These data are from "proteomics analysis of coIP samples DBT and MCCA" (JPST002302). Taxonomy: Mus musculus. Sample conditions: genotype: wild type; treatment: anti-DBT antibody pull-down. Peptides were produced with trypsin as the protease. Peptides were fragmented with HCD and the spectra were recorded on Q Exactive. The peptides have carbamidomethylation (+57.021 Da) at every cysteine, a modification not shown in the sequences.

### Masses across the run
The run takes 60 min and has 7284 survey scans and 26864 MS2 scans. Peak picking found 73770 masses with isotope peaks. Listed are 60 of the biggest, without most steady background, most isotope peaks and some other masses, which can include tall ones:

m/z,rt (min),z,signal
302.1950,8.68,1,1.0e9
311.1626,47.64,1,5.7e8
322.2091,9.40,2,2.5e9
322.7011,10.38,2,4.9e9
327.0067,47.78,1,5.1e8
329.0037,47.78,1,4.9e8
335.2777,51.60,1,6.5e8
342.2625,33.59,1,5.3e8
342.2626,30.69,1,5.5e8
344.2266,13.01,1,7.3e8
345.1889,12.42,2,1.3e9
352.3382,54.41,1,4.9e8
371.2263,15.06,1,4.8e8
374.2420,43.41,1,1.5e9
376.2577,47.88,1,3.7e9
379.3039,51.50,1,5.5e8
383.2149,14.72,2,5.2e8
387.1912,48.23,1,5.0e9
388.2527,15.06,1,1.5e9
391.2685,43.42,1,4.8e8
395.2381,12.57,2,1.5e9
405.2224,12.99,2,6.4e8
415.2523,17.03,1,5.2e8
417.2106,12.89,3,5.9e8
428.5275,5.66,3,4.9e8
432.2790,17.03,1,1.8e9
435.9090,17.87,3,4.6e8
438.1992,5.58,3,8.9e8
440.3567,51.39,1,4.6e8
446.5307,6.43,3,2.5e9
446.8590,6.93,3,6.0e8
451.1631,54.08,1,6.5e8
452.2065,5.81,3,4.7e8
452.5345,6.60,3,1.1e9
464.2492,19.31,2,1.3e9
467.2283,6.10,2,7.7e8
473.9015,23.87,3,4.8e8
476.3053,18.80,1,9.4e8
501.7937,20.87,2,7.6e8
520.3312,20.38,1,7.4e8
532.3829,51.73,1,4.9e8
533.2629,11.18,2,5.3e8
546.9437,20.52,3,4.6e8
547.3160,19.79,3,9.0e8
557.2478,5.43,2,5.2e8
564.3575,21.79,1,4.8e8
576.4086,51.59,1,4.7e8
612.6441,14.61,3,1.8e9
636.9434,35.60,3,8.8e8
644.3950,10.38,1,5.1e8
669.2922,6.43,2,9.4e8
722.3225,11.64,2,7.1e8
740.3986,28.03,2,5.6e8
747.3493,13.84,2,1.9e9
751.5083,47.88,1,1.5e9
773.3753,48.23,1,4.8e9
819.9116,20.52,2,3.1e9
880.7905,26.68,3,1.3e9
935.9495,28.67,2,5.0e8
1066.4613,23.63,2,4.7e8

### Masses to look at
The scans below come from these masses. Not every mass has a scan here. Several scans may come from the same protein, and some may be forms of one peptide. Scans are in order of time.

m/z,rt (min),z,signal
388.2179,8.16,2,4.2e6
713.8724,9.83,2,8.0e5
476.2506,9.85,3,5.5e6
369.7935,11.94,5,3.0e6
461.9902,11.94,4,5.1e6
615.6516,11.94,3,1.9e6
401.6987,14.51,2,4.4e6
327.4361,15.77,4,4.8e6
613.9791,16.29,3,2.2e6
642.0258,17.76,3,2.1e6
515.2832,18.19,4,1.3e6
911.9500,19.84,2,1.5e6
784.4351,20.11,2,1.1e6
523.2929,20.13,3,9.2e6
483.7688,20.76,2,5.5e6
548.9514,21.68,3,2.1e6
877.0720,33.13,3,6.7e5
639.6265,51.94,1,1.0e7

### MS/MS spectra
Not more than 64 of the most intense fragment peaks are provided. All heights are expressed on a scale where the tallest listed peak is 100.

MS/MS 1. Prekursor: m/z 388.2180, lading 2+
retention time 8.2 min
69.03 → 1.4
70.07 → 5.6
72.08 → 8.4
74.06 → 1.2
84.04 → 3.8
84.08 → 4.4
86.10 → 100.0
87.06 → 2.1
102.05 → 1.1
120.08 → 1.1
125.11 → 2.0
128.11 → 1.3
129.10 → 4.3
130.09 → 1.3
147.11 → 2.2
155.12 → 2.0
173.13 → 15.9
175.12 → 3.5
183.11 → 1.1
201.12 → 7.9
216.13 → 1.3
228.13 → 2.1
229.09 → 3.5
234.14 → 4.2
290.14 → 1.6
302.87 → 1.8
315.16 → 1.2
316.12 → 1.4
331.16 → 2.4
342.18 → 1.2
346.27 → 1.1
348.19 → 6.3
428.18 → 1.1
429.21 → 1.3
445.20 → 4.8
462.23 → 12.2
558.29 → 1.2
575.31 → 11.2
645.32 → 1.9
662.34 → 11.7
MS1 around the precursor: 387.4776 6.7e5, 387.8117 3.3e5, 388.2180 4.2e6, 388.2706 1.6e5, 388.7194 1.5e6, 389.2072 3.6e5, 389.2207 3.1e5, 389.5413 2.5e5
Fragment annotation:
147.11 y1 +K
234.14 y2 +S
348.19 y3 +N
462.23 y4 +N
575.31 y5 +I
662.34 y6 +S
201.12 b2 +LS
129.10 y1-H2O
130.09 y1-NH3
216.13 y2-H2O
331.16 y3-NH3
445.20 y4-NH3
558.29 y5-NH3
645.32 y6-NH3
183.11 b2-H2O
173.13 a2
228.13 int. IN
229.09 int. NN
315.16 int. SIN
316.12 int. NNS
342.18 int. INN
429.21 int. SINN
84.08 immonium K-NH3
86.10 immonium L/I
87.06 immonium N
Proposed peptides: {"LSINNSK": "confident"}
Source protein: Titin (Ttn, A2ASS6)

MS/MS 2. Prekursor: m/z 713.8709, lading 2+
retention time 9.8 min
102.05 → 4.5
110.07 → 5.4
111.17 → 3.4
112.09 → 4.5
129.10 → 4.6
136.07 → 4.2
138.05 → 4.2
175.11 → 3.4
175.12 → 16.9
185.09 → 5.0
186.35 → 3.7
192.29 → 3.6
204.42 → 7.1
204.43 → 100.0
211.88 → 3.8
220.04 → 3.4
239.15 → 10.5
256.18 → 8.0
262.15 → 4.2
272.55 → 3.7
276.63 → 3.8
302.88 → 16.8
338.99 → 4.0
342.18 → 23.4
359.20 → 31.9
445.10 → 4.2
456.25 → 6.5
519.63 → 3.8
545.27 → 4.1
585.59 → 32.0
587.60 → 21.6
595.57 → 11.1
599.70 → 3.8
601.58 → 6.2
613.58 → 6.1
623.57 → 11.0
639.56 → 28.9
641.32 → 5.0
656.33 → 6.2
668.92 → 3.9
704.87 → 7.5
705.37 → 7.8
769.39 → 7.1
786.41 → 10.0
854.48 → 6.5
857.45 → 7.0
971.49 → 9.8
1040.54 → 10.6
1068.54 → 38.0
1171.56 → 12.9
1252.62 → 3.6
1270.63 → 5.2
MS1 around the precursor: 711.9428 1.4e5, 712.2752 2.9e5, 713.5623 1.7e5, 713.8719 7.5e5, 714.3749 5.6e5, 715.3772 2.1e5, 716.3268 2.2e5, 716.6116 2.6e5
Fragment annotation:
175.12 y1 +R
262.15 y2 +S
359.20 y3 +P
545.27 y5 +GE
786.41 y8 +AGI
857.45 y9 +A
971.49 y10 +N
1171.56 y12 +AE
256.18 b2 +VR
456.25 b4 +AE
641.32 b6 +NA
769.39 b8 +AG
1068.54 b11 +IGE
1252.62 b13 +PS
342.18 y3-NH3
239.15 b2-NH3
1040.54 a11
704.87 precursor-H2O(2+)
705.37 precursor-NH3(2+)
102.05 immonium E
112.09 immonium R-NH3
Proposed peptides: {"VRAENAAGIGEPSR": "confident"}
Source protein: Titin (Ttn, A2ASS6)

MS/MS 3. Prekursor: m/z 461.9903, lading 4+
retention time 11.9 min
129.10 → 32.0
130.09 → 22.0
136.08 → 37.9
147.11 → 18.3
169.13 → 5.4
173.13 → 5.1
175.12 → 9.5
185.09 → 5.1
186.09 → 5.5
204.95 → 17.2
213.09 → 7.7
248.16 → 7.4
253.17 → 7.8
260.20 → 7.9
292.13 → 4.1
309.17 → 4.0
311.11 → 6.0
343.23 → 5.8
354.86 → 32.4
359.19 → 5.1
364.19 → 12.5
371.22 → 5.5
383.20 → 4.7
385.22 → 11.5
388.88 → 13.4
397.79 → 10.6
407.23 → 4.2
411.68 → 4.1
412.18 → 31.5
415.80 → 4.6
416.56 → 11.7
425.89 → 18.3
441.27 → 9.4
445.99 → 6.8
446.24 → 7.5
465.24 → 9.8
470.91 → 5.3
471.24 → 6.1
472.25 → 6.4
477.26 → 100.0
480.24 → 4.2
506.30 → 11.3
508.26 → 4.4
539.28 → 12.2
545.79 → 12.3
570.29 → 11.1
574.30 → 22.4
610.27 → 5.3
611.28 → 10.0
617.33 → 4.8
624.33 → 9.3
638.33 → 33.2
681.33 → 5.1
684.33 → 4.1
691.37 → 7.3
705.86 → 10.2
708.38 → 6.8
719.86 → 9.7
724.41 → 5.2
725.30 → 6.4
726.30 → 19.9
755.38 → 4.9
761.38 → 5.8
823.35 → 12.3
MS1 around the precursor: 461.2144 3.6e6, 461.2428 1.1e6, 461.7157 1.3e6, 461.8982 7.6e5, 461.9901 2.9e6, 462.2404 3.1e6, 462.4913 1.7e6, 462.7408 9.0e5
Fragment annotation:
147.11 y1 +K
260.20 y2 +I
407.23 y3 +M[Oxidation]
570.29 y4 +Y
755.38 y6 +GQ
385.22 b3 +IRD
472.25 b4 +S
371.22 b6(2+) +LR
477.26 b8(2+) +PD
545.79 b9(2+) +H
364.19 b9(3+)
574.30 b10(2+) +G
383.20 b10(3+)
638.33 b11(2+) +Q
425.89 b11(3+)
719.86 b12(2+) +Y
480.24 b12(3+)
129.10 y1-H2O
130.09 y1-NH3
343.23 y3-CH4SO
506.30 y4-CH4SO
681.33 y5-NH3
691.37 y6-CH4SO
253.17 b2-NH3
724.41 b6-NH3
445.99 precursor-CH4SO(4+)
185.09 int. PD-CO
186.09 int. GQ
213.09 int. PD
292.13 int. QY
311.11 int. YM[Oxidation]
136.08 immonium Y
446.24 precursor-CH4SO(4+)+i
Proposed peptides: {"IRDSLRPDHGQYM[Oxidation]IK": "confident"}
Source protein: Titin (Ttn, A2ASS6)

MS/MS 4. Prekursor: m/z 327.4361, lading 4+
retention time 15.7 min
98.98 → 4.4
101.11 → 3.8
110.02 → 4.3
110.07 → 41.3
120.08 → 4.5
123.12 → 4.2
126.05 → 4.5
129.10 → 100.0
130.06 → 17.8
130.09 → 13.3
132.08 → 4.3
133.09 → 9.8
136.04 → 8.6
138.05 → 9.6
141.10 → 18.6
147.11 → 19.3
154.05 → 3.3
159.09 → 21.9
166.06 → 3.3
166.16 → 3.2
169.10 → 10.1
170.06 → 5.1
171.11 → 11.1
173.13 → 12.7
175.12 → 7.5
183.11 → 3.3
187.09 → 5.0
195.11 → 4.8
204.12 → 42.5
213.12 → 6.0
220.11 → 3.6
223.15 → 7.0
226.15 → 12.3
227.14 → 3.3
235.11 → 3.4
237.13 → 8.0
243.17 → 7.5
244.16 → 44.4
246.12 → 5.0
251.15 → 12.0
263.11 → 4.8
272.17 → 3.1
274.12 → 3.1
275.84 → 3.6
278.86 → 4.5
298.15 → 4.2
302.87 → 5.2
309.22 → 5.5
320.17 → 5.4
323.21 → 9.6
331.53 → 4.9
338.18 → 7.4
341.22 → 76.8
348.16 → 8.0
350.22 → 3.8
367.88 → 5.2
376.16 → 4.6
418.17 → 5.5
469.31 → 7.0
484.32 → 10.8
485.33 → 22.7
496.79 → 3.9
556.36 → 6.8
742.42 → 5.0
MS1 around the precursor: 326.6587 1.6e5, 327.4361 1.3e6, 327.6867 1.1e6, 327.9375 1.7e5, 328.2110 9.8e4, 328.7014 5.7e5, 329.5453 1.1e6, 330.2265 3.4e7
Fragment annotation:
147.11 y1 +K
244.16 y2 +P
341.22 y3 +P
171.11 y3(2+)
469.31 y4 +K
742.42 y6 +SW
496.79 y8(2+) +HL
331.53 y8(3+)
129.10 y1-H2O
130.09 y1-NH3
226.15 y2-H2O
227.14 y2-NH3
323.21 y3-H2O
320.17 int. TVH-H2O
338.18 int. TVH
350.22 int. VHL
101.11 immonium K
110.07 immonium H
159.09 immonium W
Proposed peptides: {"NTVHLSWKPPK": "confident"}
Source protein: Titin (Ttn, A2ASS6)

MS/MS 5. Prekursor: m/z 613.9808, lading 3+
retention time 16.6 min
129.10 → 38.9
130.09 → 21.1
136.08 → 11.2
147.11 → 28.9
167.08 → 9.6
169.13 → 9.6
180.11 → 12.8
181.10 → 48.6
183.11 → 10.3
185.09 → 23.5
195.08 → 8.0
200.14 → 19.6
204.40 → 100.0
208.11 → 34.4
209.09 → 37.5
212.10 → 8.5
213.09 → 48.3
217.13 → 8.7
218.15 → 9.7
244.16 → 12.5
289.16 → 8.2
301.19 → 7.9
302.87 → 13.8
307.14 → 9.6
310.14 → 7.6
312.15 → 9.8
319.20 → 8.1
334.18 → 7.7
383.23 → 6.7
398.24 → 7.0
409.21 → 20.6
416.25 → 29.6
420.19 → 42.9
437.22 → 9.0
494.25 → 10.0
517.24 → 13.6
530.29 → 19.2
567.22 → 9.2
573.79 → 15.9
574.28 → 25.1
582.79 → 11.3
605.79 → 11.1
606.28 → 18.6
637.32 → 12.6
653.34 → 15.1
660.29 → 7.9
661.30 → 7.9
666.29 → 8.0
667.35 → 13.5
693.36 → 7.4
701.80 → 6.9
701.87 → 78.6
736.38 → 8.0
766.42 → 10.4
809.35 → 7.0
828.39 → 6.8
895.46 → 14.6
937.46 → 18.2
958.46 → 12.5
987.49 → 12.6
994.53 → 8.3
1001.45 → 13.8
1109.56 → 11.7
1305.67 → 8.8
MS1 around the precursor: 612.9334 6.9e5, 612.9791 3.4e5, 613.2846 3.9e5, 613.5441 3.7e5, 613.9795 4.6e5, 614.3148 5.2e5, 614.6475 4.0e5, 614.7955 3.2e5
Fragment annotation:
147.11 y1 +K
218.15 y2 +A
319.20 y3 +T
416.25 y4 +P
530.29 y5 +N
667.35 y6 +H
334.18 y6(2+)
766.42 y7 +V
895.46 y8 +E
994.53 y9 +V
1109.56 y10 +D
1305.67 y12 +PV
653.34 y12(2+)
701.87 y13(2+) +P
129.10 y1-H2O
130.09 y1-NH3
200.14 y2-H2O
301.19 y3-H2O
398.24 y4-H2O
208.11 b2-H2O
209.09 b2-NH3
420.19 b4-H2O
517.24 b5-H2O
828.39 b8-H2O
310.14 int. PPD
312.15 int. PVD
409.21 int. DPPV
637.32 int. PPVDVE
Proposed peptides: {"QPPDPPVDVEVHNPTAK": "confident"}
Source protein: Titin (Ttn, A2ASS6)

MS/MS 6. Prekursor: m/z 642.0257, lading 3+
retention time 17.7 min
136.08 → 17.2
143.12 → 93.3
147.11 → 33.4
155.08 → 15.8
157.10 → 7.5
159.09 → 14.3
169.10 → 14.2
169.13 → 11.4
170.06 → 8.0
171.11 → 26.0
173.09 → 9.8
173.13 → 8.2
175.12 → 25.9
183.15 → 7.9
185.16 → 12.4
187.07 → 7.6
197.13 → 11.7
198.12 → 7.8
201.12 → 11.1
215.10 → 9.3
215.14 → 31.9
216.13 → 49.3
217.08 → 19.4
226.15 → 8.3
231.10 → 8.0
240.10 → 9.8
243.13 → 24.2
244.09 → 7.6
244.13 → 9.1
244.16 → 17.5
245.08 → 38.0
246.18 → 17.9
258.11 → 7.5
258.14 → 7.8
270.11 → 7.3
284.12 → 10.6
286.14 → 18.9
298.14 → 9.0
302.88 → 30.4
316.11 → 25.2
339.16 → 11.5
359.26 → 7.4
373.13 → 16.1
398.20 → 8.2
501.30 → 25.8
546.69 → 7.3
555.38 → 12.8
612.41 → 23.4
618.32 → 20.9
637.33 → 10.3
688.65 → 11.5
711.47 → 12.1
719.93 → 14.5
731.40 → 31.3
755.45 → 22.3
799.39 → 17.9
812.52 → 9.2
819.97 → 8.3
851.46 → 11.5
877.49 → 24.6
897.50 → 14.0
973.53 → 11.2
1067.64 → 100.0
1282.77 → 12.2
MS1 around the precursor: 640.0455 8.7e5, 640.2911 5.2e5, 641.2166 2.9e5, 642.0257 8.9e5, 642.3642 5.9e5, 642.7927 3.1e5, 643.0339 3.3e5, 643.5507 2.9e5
Fragment annotation:
147.11 y1 +K
246.18 y2 +V
359.26 y3 +I
555.38 y5 +PV
612.41 y6 +G
711.47 y7 +V
812.52 y8 +T
1067.64 y11 +PSA
1282.77 y13 +SK
719.93 y15(2+) +GV
755.45 y16(2+) +A
819.97 y17(2+) +E
877.49 y18(2+) +N[Deamidated]
171.11 b2 +AV
286.14 b3 +N[Deamidated]
143.12 a2
258.14 a3
240.10 int. EAG-H2O
244.13 int. GVS
258.11 int. EAG
316.11 int. N[Deamidated]EA
373.13 int. N[Deamidated]EAG
Proposed peptides: {"AVN[Deamidated]EAGVSKPSATVGPVIVK": "confident"}
Source protein: Titin (Ttn, A2ASS6)

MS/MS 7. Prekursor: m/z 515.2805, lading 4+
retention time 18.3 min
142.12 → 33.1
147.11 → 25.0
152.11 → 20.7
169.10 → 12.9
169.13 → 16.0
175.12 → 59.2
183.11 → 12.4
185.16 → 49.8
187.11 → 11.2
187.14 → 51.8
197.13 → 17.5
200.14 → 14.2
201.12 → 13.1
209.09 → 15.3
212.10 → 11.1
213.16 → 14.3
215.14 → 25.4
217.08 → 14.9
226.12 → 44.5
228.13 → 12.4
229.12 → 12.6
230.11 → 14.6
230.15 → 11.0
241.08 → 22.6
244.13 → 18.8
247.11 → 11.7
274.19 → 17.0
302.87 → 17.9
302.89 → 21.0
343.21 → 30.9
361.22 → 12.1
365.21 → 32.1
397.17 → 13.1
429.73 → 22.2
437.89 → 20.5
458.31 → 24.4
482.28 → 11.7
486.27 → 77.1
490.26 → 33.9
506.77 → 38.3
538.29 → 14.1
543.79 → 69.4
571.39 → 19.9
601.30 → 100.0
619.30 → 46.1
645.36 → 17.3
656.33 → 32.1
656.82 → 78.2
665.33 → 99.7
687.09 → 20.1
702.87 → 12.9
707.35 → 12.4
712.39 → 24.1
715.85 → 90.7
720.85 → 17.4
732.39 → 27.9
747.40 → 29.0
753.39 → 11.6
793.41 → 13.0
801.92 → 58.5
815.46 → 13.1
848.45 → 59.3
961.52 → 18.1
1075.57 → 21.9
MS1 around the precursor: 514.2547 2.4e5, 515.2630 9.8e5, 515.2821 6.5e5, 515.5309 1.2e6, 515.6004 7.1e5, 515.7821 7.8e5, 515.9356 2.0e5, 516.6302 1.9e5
Fragment annotation:
175.12 y1 +R
361.22 y3 +VS
490.26 y4 +E
619.30 y5 +E
747.40 y6 +K
848.45 y7 +T
961.52 y8 +I
1075.57 y9 +N
538.29 y9(2+)
645.36 y11(2+) +TL
702.87 y12(2+) +D
753.39 y13(2+) +T
801.92 y14(2+) +P
213.16 b2 +VI
343.21 y3-H2O
793.41 y14-NH3(2+)
185.16 a2
Proposed peptides: {"VIDKPTDTLNITKEEVSR": "confident"}
Source protein: Titin (Ttn, A2ASS6)

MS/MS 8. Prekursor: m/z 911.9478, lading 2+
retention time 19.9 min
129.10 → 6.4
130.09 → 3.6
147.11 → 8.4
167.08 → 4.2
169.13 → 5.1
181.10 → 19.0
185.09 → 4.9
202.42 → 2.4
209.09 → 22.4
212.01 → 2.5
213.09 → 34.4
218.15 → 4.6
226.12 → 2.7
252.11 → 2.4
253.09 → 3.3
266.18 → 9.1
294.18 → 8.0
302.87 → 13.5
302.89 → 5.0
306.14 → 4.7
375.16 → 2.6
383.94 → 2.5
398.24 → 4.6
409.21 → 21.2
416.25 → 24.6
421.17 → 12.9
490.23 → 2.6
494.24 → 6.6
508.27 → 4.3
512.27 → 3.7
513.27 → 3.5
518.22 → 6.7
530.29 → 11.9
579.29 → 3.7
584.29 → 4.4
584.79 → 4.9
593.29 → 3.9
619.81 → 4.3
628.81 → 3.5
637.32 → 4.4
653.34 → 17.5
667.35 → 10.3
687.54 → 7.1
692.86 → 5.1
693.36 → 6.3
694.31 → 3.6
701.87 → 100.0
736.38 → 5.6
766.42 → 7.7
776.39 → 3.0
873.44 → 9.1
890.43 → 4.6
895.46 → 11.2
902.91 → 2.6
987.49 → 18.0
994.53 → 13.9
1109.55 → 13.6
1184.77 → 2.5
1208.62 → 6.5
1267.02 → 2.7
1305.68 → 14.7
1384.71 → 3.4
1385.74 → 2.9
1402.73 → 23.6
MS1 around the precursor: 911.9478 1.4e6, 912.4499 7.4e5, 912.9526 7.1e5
Against scan 5, the neutral mass is about 17.04 Da lighter. Recurring here: scan 5's y6, y7, y8, y9, y10, y12, y12(2+) and y13(2+).
Fragment annotation:
147.11 y1 +K
218.15 y2 +A
416.25 y4 +PT
530.29 y5 +N
667.35 y6 +H
766.42 y7 +V
895.46 y8 +E
994.53 y9 +V
1109.55 y10 +D
1208.62 y11 +V
1305.68 y12 +P
653.34 y12(2+)
1402.73 y13 +P
701.87 y13(2+)
209.09 b2 +[Gln->pyro-Glu]-QP
306.14 b3 +P
421.17 b4 +D
518.22 b5 +P
129.10 y1-H2O
130.09 y1-NH3
398.24 y4-H2O
513.27 y5-NH3
1384.71 y13-H2O
692.86 y13-H2O(2+)
693.36 y13-NH3(2+)
181.10 a2
490.23 a5
185.09 int. PD-CO
213.09 int. PD
252.11 int. HN
294.18 int. PPV
409.21 int. DPPV
508.27 int. PPVDV
637.32 int. PPVDVE
Proposed peptides: {"[Gln->pyro-Glu]-QPPDPPVDVEVHNPTAK": "confident"}
Source protein: Titin (Ttn, A2ASS6)

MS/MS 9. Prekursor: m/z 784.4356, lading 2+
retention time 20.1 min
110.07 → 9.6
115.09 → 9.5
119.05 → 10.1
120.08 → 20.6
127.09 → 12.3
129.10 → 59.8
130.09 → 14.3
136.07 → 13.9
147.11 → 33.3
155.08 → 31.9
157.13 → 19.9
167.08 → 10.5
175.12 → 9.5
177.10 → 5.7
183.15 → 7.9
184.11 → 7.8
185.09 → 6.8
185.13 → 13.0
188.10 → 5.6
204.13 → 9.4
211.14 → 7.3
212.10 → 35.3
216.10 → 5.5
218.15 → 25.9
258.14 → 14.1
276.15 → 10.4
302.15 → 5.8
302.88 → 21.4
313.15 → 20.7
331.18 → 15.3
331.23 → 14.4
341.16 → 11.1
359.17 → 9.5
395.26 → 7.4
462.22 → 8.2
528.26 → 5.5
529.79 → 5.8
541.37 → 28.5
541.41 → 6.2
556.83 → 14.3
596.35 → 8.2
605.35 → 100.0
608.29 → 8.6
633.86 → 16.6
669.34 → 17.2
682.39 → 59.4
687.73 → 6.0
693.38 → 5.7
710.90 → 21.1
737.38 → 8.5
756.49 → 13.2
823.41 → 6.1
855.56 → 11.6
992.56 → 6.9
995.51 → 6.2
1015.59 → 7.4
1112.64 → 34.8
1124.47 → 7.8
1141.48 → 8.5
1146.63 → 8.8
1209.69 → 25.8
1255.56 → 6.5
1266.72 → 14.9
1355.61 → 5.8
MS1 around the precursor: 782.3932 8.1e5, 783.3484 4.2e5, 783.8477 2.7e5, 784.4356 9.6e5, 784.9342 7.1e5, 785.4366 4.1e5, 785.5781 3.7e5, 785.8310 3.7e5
Fragment annotation:
147.11 y1 +K
218.15 y2 +A
331.23 y3 +L
541.37 y5 +PL
756.49 y7 +SK
855.56 y8 +V
1015.59 y9 +C
1112.64 y10 +P
556.83 y10(2+)
1209.69 y11 +P
605.35 y11(2+)
1266.72 y12 +G
633.86 y12(2+)
682.39 y13(2+) +P
710.90 y14(2+) +G
302.15 b3 +FGP
359.17 b4 +G
129.10 y1-H2O
130.09 y1-NH3
596.35 y11-H2O(2+)
341.16 b4-H2O
177.10 a2
331.18 a4
127.09 int. GP-CO
155.08 int. GP
157.13 int. LA-CO
183.15 int. PL-CO
185.13 int. LA
211.14 int. PL
212.10 int. GPG
395.26 int. PLLA
608.29 int. PGPPCV
669.34 int. PPCVSK
120.08 immonium F
Proposed peptides: {"FGPGPPCVSKPLLAK": "confident"}
Source protein: Titin (Ttn, A2ASS6)

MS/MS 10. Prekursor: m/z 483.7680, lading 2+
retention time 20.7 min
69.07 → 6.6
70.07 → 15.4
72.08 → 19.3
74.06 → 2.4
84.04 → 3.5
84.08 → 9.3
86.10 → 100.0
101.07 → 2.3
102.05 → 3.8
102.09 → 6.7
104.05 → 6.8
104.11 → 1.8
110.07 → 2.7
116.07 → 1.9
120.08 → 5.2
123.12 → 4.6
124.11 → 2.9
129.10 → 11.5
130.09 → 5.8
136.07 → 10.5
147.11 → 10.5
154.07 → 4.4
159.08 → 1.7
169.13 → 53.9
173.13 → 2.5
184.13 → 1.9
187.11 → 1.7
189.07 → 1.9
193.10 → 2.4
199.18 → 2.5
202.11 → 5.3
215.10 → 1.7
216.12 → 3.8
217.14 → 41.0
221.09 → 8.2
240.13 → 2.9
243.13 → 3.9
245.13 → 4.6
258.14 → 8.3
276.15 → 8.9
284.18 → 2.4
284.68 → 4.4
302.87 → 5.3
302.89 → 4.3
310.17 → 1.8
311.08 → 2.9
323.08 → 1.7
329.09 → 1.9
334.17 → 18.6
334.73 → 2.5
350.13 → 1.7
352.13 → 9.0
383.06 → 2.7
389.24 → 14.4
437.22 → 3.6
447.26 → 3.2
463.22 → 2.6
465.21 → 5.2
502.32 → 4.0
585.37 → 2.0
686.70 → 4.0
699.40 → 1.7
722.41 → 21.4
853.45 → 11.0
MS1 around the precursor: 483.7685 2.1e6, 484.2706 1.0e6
Fragment annotation:
147.11 y1 +K
276.15 y2 +E
389.24 y3 +I
502.32 y4 +I
722.41 y6 +GY
853.45 y7 +M
245.13 b2 +IM
465.21 b4 +GY
129.10 y1-H2O
130.09 y1-NH3
258.14 y2-H2O
217.14 a2
437.22 a4
189.07 int. MG
193.10 int. GY-CO
221.09 int. GY
243.13 int. IE
334.17 int. GYI
352.13 int. MGY
447.26 int. GYII
84.04 immonium E-H2O
84.08 immonium K-NH3
86.10 immonium L/I
102.05 immonium E
104.05 immonium M
136.07 immonium Y
Proposed peptides: {"IMGYIIEK": "confident"}
Source protein: Titin (Ttn, A2ASS6)

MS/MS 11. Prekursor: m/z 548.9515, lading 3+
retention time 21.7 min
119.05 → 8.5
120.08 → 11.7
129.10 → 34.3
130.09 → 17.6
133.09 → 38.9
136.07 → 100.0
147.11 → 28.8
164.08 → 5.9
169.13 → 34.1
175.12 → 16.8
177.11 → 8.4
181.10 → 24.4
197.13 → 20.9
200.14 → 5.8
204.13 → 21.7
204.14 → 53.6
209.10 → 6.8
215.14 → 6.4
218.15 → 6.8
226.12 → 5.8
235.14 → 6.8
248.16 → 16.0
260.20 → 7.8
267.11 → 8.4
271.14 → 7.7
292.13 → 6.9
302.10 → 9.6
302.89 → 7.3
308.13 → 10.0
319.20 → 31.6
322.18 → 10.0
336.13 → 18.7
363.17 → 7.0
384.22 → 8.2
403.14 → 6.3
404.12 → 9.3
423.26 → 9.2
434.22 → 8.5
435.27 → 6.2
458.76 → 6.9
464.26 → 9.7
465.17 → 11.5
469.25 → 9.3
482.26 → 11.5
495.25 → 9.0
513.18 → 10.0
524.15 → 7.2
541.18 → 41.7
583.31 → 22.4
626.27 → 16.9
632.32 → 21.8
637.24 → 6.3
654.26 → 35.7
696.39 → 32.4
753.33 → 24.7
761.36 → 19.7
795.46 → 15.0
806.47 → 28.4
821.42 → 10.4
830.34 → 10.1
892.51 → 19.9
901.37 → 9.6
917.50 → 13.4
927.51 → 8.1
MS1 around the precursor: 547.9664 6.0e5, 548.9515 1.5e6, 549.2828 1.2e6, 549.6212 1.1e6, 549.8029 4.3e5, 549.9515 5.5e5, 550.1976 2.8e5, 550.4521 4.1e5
Fragment annotation:
147.11 y1 +K
218.15 y2 +A
319.20 y3 +T
482.26 y4 +Y
583.31 y5 +T
696.39 y6 +L
795.46 y7 +V
892.51 y8 +P
404.12 b3 +CNE
541.18 b4 +H
654.26 b5 +L
753.33 b6 +V
129.10 y1-H2O
130.09 y1-NH3
200.14 y2-H2O
524.15 b4-NH3
637.24 b5-NH3
513.18 a4
626.27 a5
136.07 immonium Y
Proposed peptides: {"CNEHLVPVLTYTAK": "confident"}
Source protein: Titin (Ttn, A2ASS6)

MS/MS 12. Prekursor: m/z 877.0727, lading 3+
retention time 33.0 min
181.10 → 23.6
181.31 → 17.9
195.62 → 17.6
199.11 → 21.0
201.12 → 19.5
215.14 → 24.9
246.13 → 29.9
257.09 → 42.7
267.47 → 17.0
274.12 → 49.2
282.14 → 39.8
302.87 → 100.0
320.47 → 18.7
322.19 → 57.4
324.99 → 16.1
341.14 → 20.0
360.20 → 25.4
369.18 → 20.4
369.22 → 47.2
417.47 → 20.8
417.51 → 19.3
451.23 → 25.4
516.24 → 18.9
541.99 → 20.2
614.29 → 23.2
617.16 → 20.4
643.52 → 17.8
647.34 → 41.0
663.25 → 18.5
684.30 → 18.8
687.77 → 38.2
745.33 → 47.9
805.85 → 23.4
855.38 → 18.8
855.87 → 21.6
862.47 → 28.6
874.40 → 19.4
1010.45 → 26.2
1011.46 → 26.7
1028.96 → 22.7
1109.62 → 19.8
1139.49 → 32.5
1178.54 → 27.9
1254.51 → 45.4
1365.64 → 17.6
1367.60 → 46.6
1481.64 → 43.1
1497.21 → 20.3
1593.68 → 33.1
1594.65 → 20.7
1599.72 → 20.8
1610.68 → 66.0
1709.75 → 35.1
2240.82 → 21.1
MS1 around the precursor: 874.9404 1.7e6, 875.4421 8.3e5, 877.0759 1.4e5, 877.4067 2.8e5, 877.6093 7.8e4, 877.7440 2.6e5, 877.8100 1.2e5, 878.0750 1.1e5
Fragment annotation:
322.19 y2 +FR
451.23 y3 +E
614.29 y4 +Y
745.33 y5 +M
1010.45 y7 +HQ
1139.49 y8 +E
1254.51 y9 +D
1367.60 y10 +L
684.30 y10(2+)
1481.64 y11 +N
1610.68 y12 +E
805.85 y12(2+)
1709.75 y13 +V
855.38 y13(2+)
1028.96 y16(2+) +SFL
1178.54 y19(2+) +PTT
274.12 b2 +LC
246.13 a2
181.10 int. PT-H2O
199.11 int. PT
647.34 int. PTTSFL
855.87 y13(2+)+i
1011.46 y7+i
Proposed peptides: {"LCPTTSFLVENLDEHQMYEFR": "confident"}
Source protein: Titin (Ttn, A2ASS6)

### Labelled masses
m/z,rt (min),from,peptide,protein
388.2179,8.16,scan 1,LSINNSK,Ttn
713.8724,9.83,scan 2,VRAENAAGIGEPSR,Ttn
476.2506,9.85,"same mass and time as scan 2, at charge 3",VRAENAAGIGEPSR,Ttn
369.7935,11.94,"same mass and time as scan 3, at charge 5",IRDSLRPDHGQYM[Oxidation]IK,Ttn
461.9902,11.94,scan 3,IRDSLRPDHGQYM[Oxidation]IK,Ttn
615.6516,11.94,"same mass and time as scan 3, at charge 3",IRDSLRPDHGQYM[Oxidation]IK,Ttn
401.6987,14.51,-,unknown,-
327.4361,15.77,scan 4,NTVHLSWKPPK,Ttn
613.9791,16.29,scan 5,QPPDPPVDVEVHNPTAK,Ttn
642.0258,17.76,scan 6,AVN[Deamidated]EAGVSKPSATVGPVIVK,Ttn
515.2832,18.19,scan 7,VIDKPTDTLNITKEEVSR,Ttn
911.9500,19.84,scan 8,[Gln->pyro-Glu]-QPPDPPVDVEVHNPTAK,Ttn
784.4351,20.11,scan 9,FGPGPPCVSKPLLAK,Ttn
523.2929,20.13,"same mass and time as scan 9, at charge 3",FGPGPPCVSKPLLAK,Ttn
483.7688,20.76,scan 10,IMGYIIEK,Ttn
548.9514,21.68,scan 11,CNEHLVPVLTYTAK,Ttn
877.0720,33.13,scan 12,LCPTTSFLVENLDEHQMYEFR,Ttn
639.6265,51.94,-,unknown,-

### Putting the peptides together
- Scans 1, 2, 3, 4, 5, 6, 7, 8, 9, 10, 11 and 12: 11 peptides of Titin (Ttn, A2ASS6). These scans cover residues 16367-16383, 16400-16407, 16418-16431, 16443-16456, 16543-16549, 16557-16571, 16672-16686, 17137-17157, 17227-17244, 17815-17825 and 17882-17901 of its 35213 residues.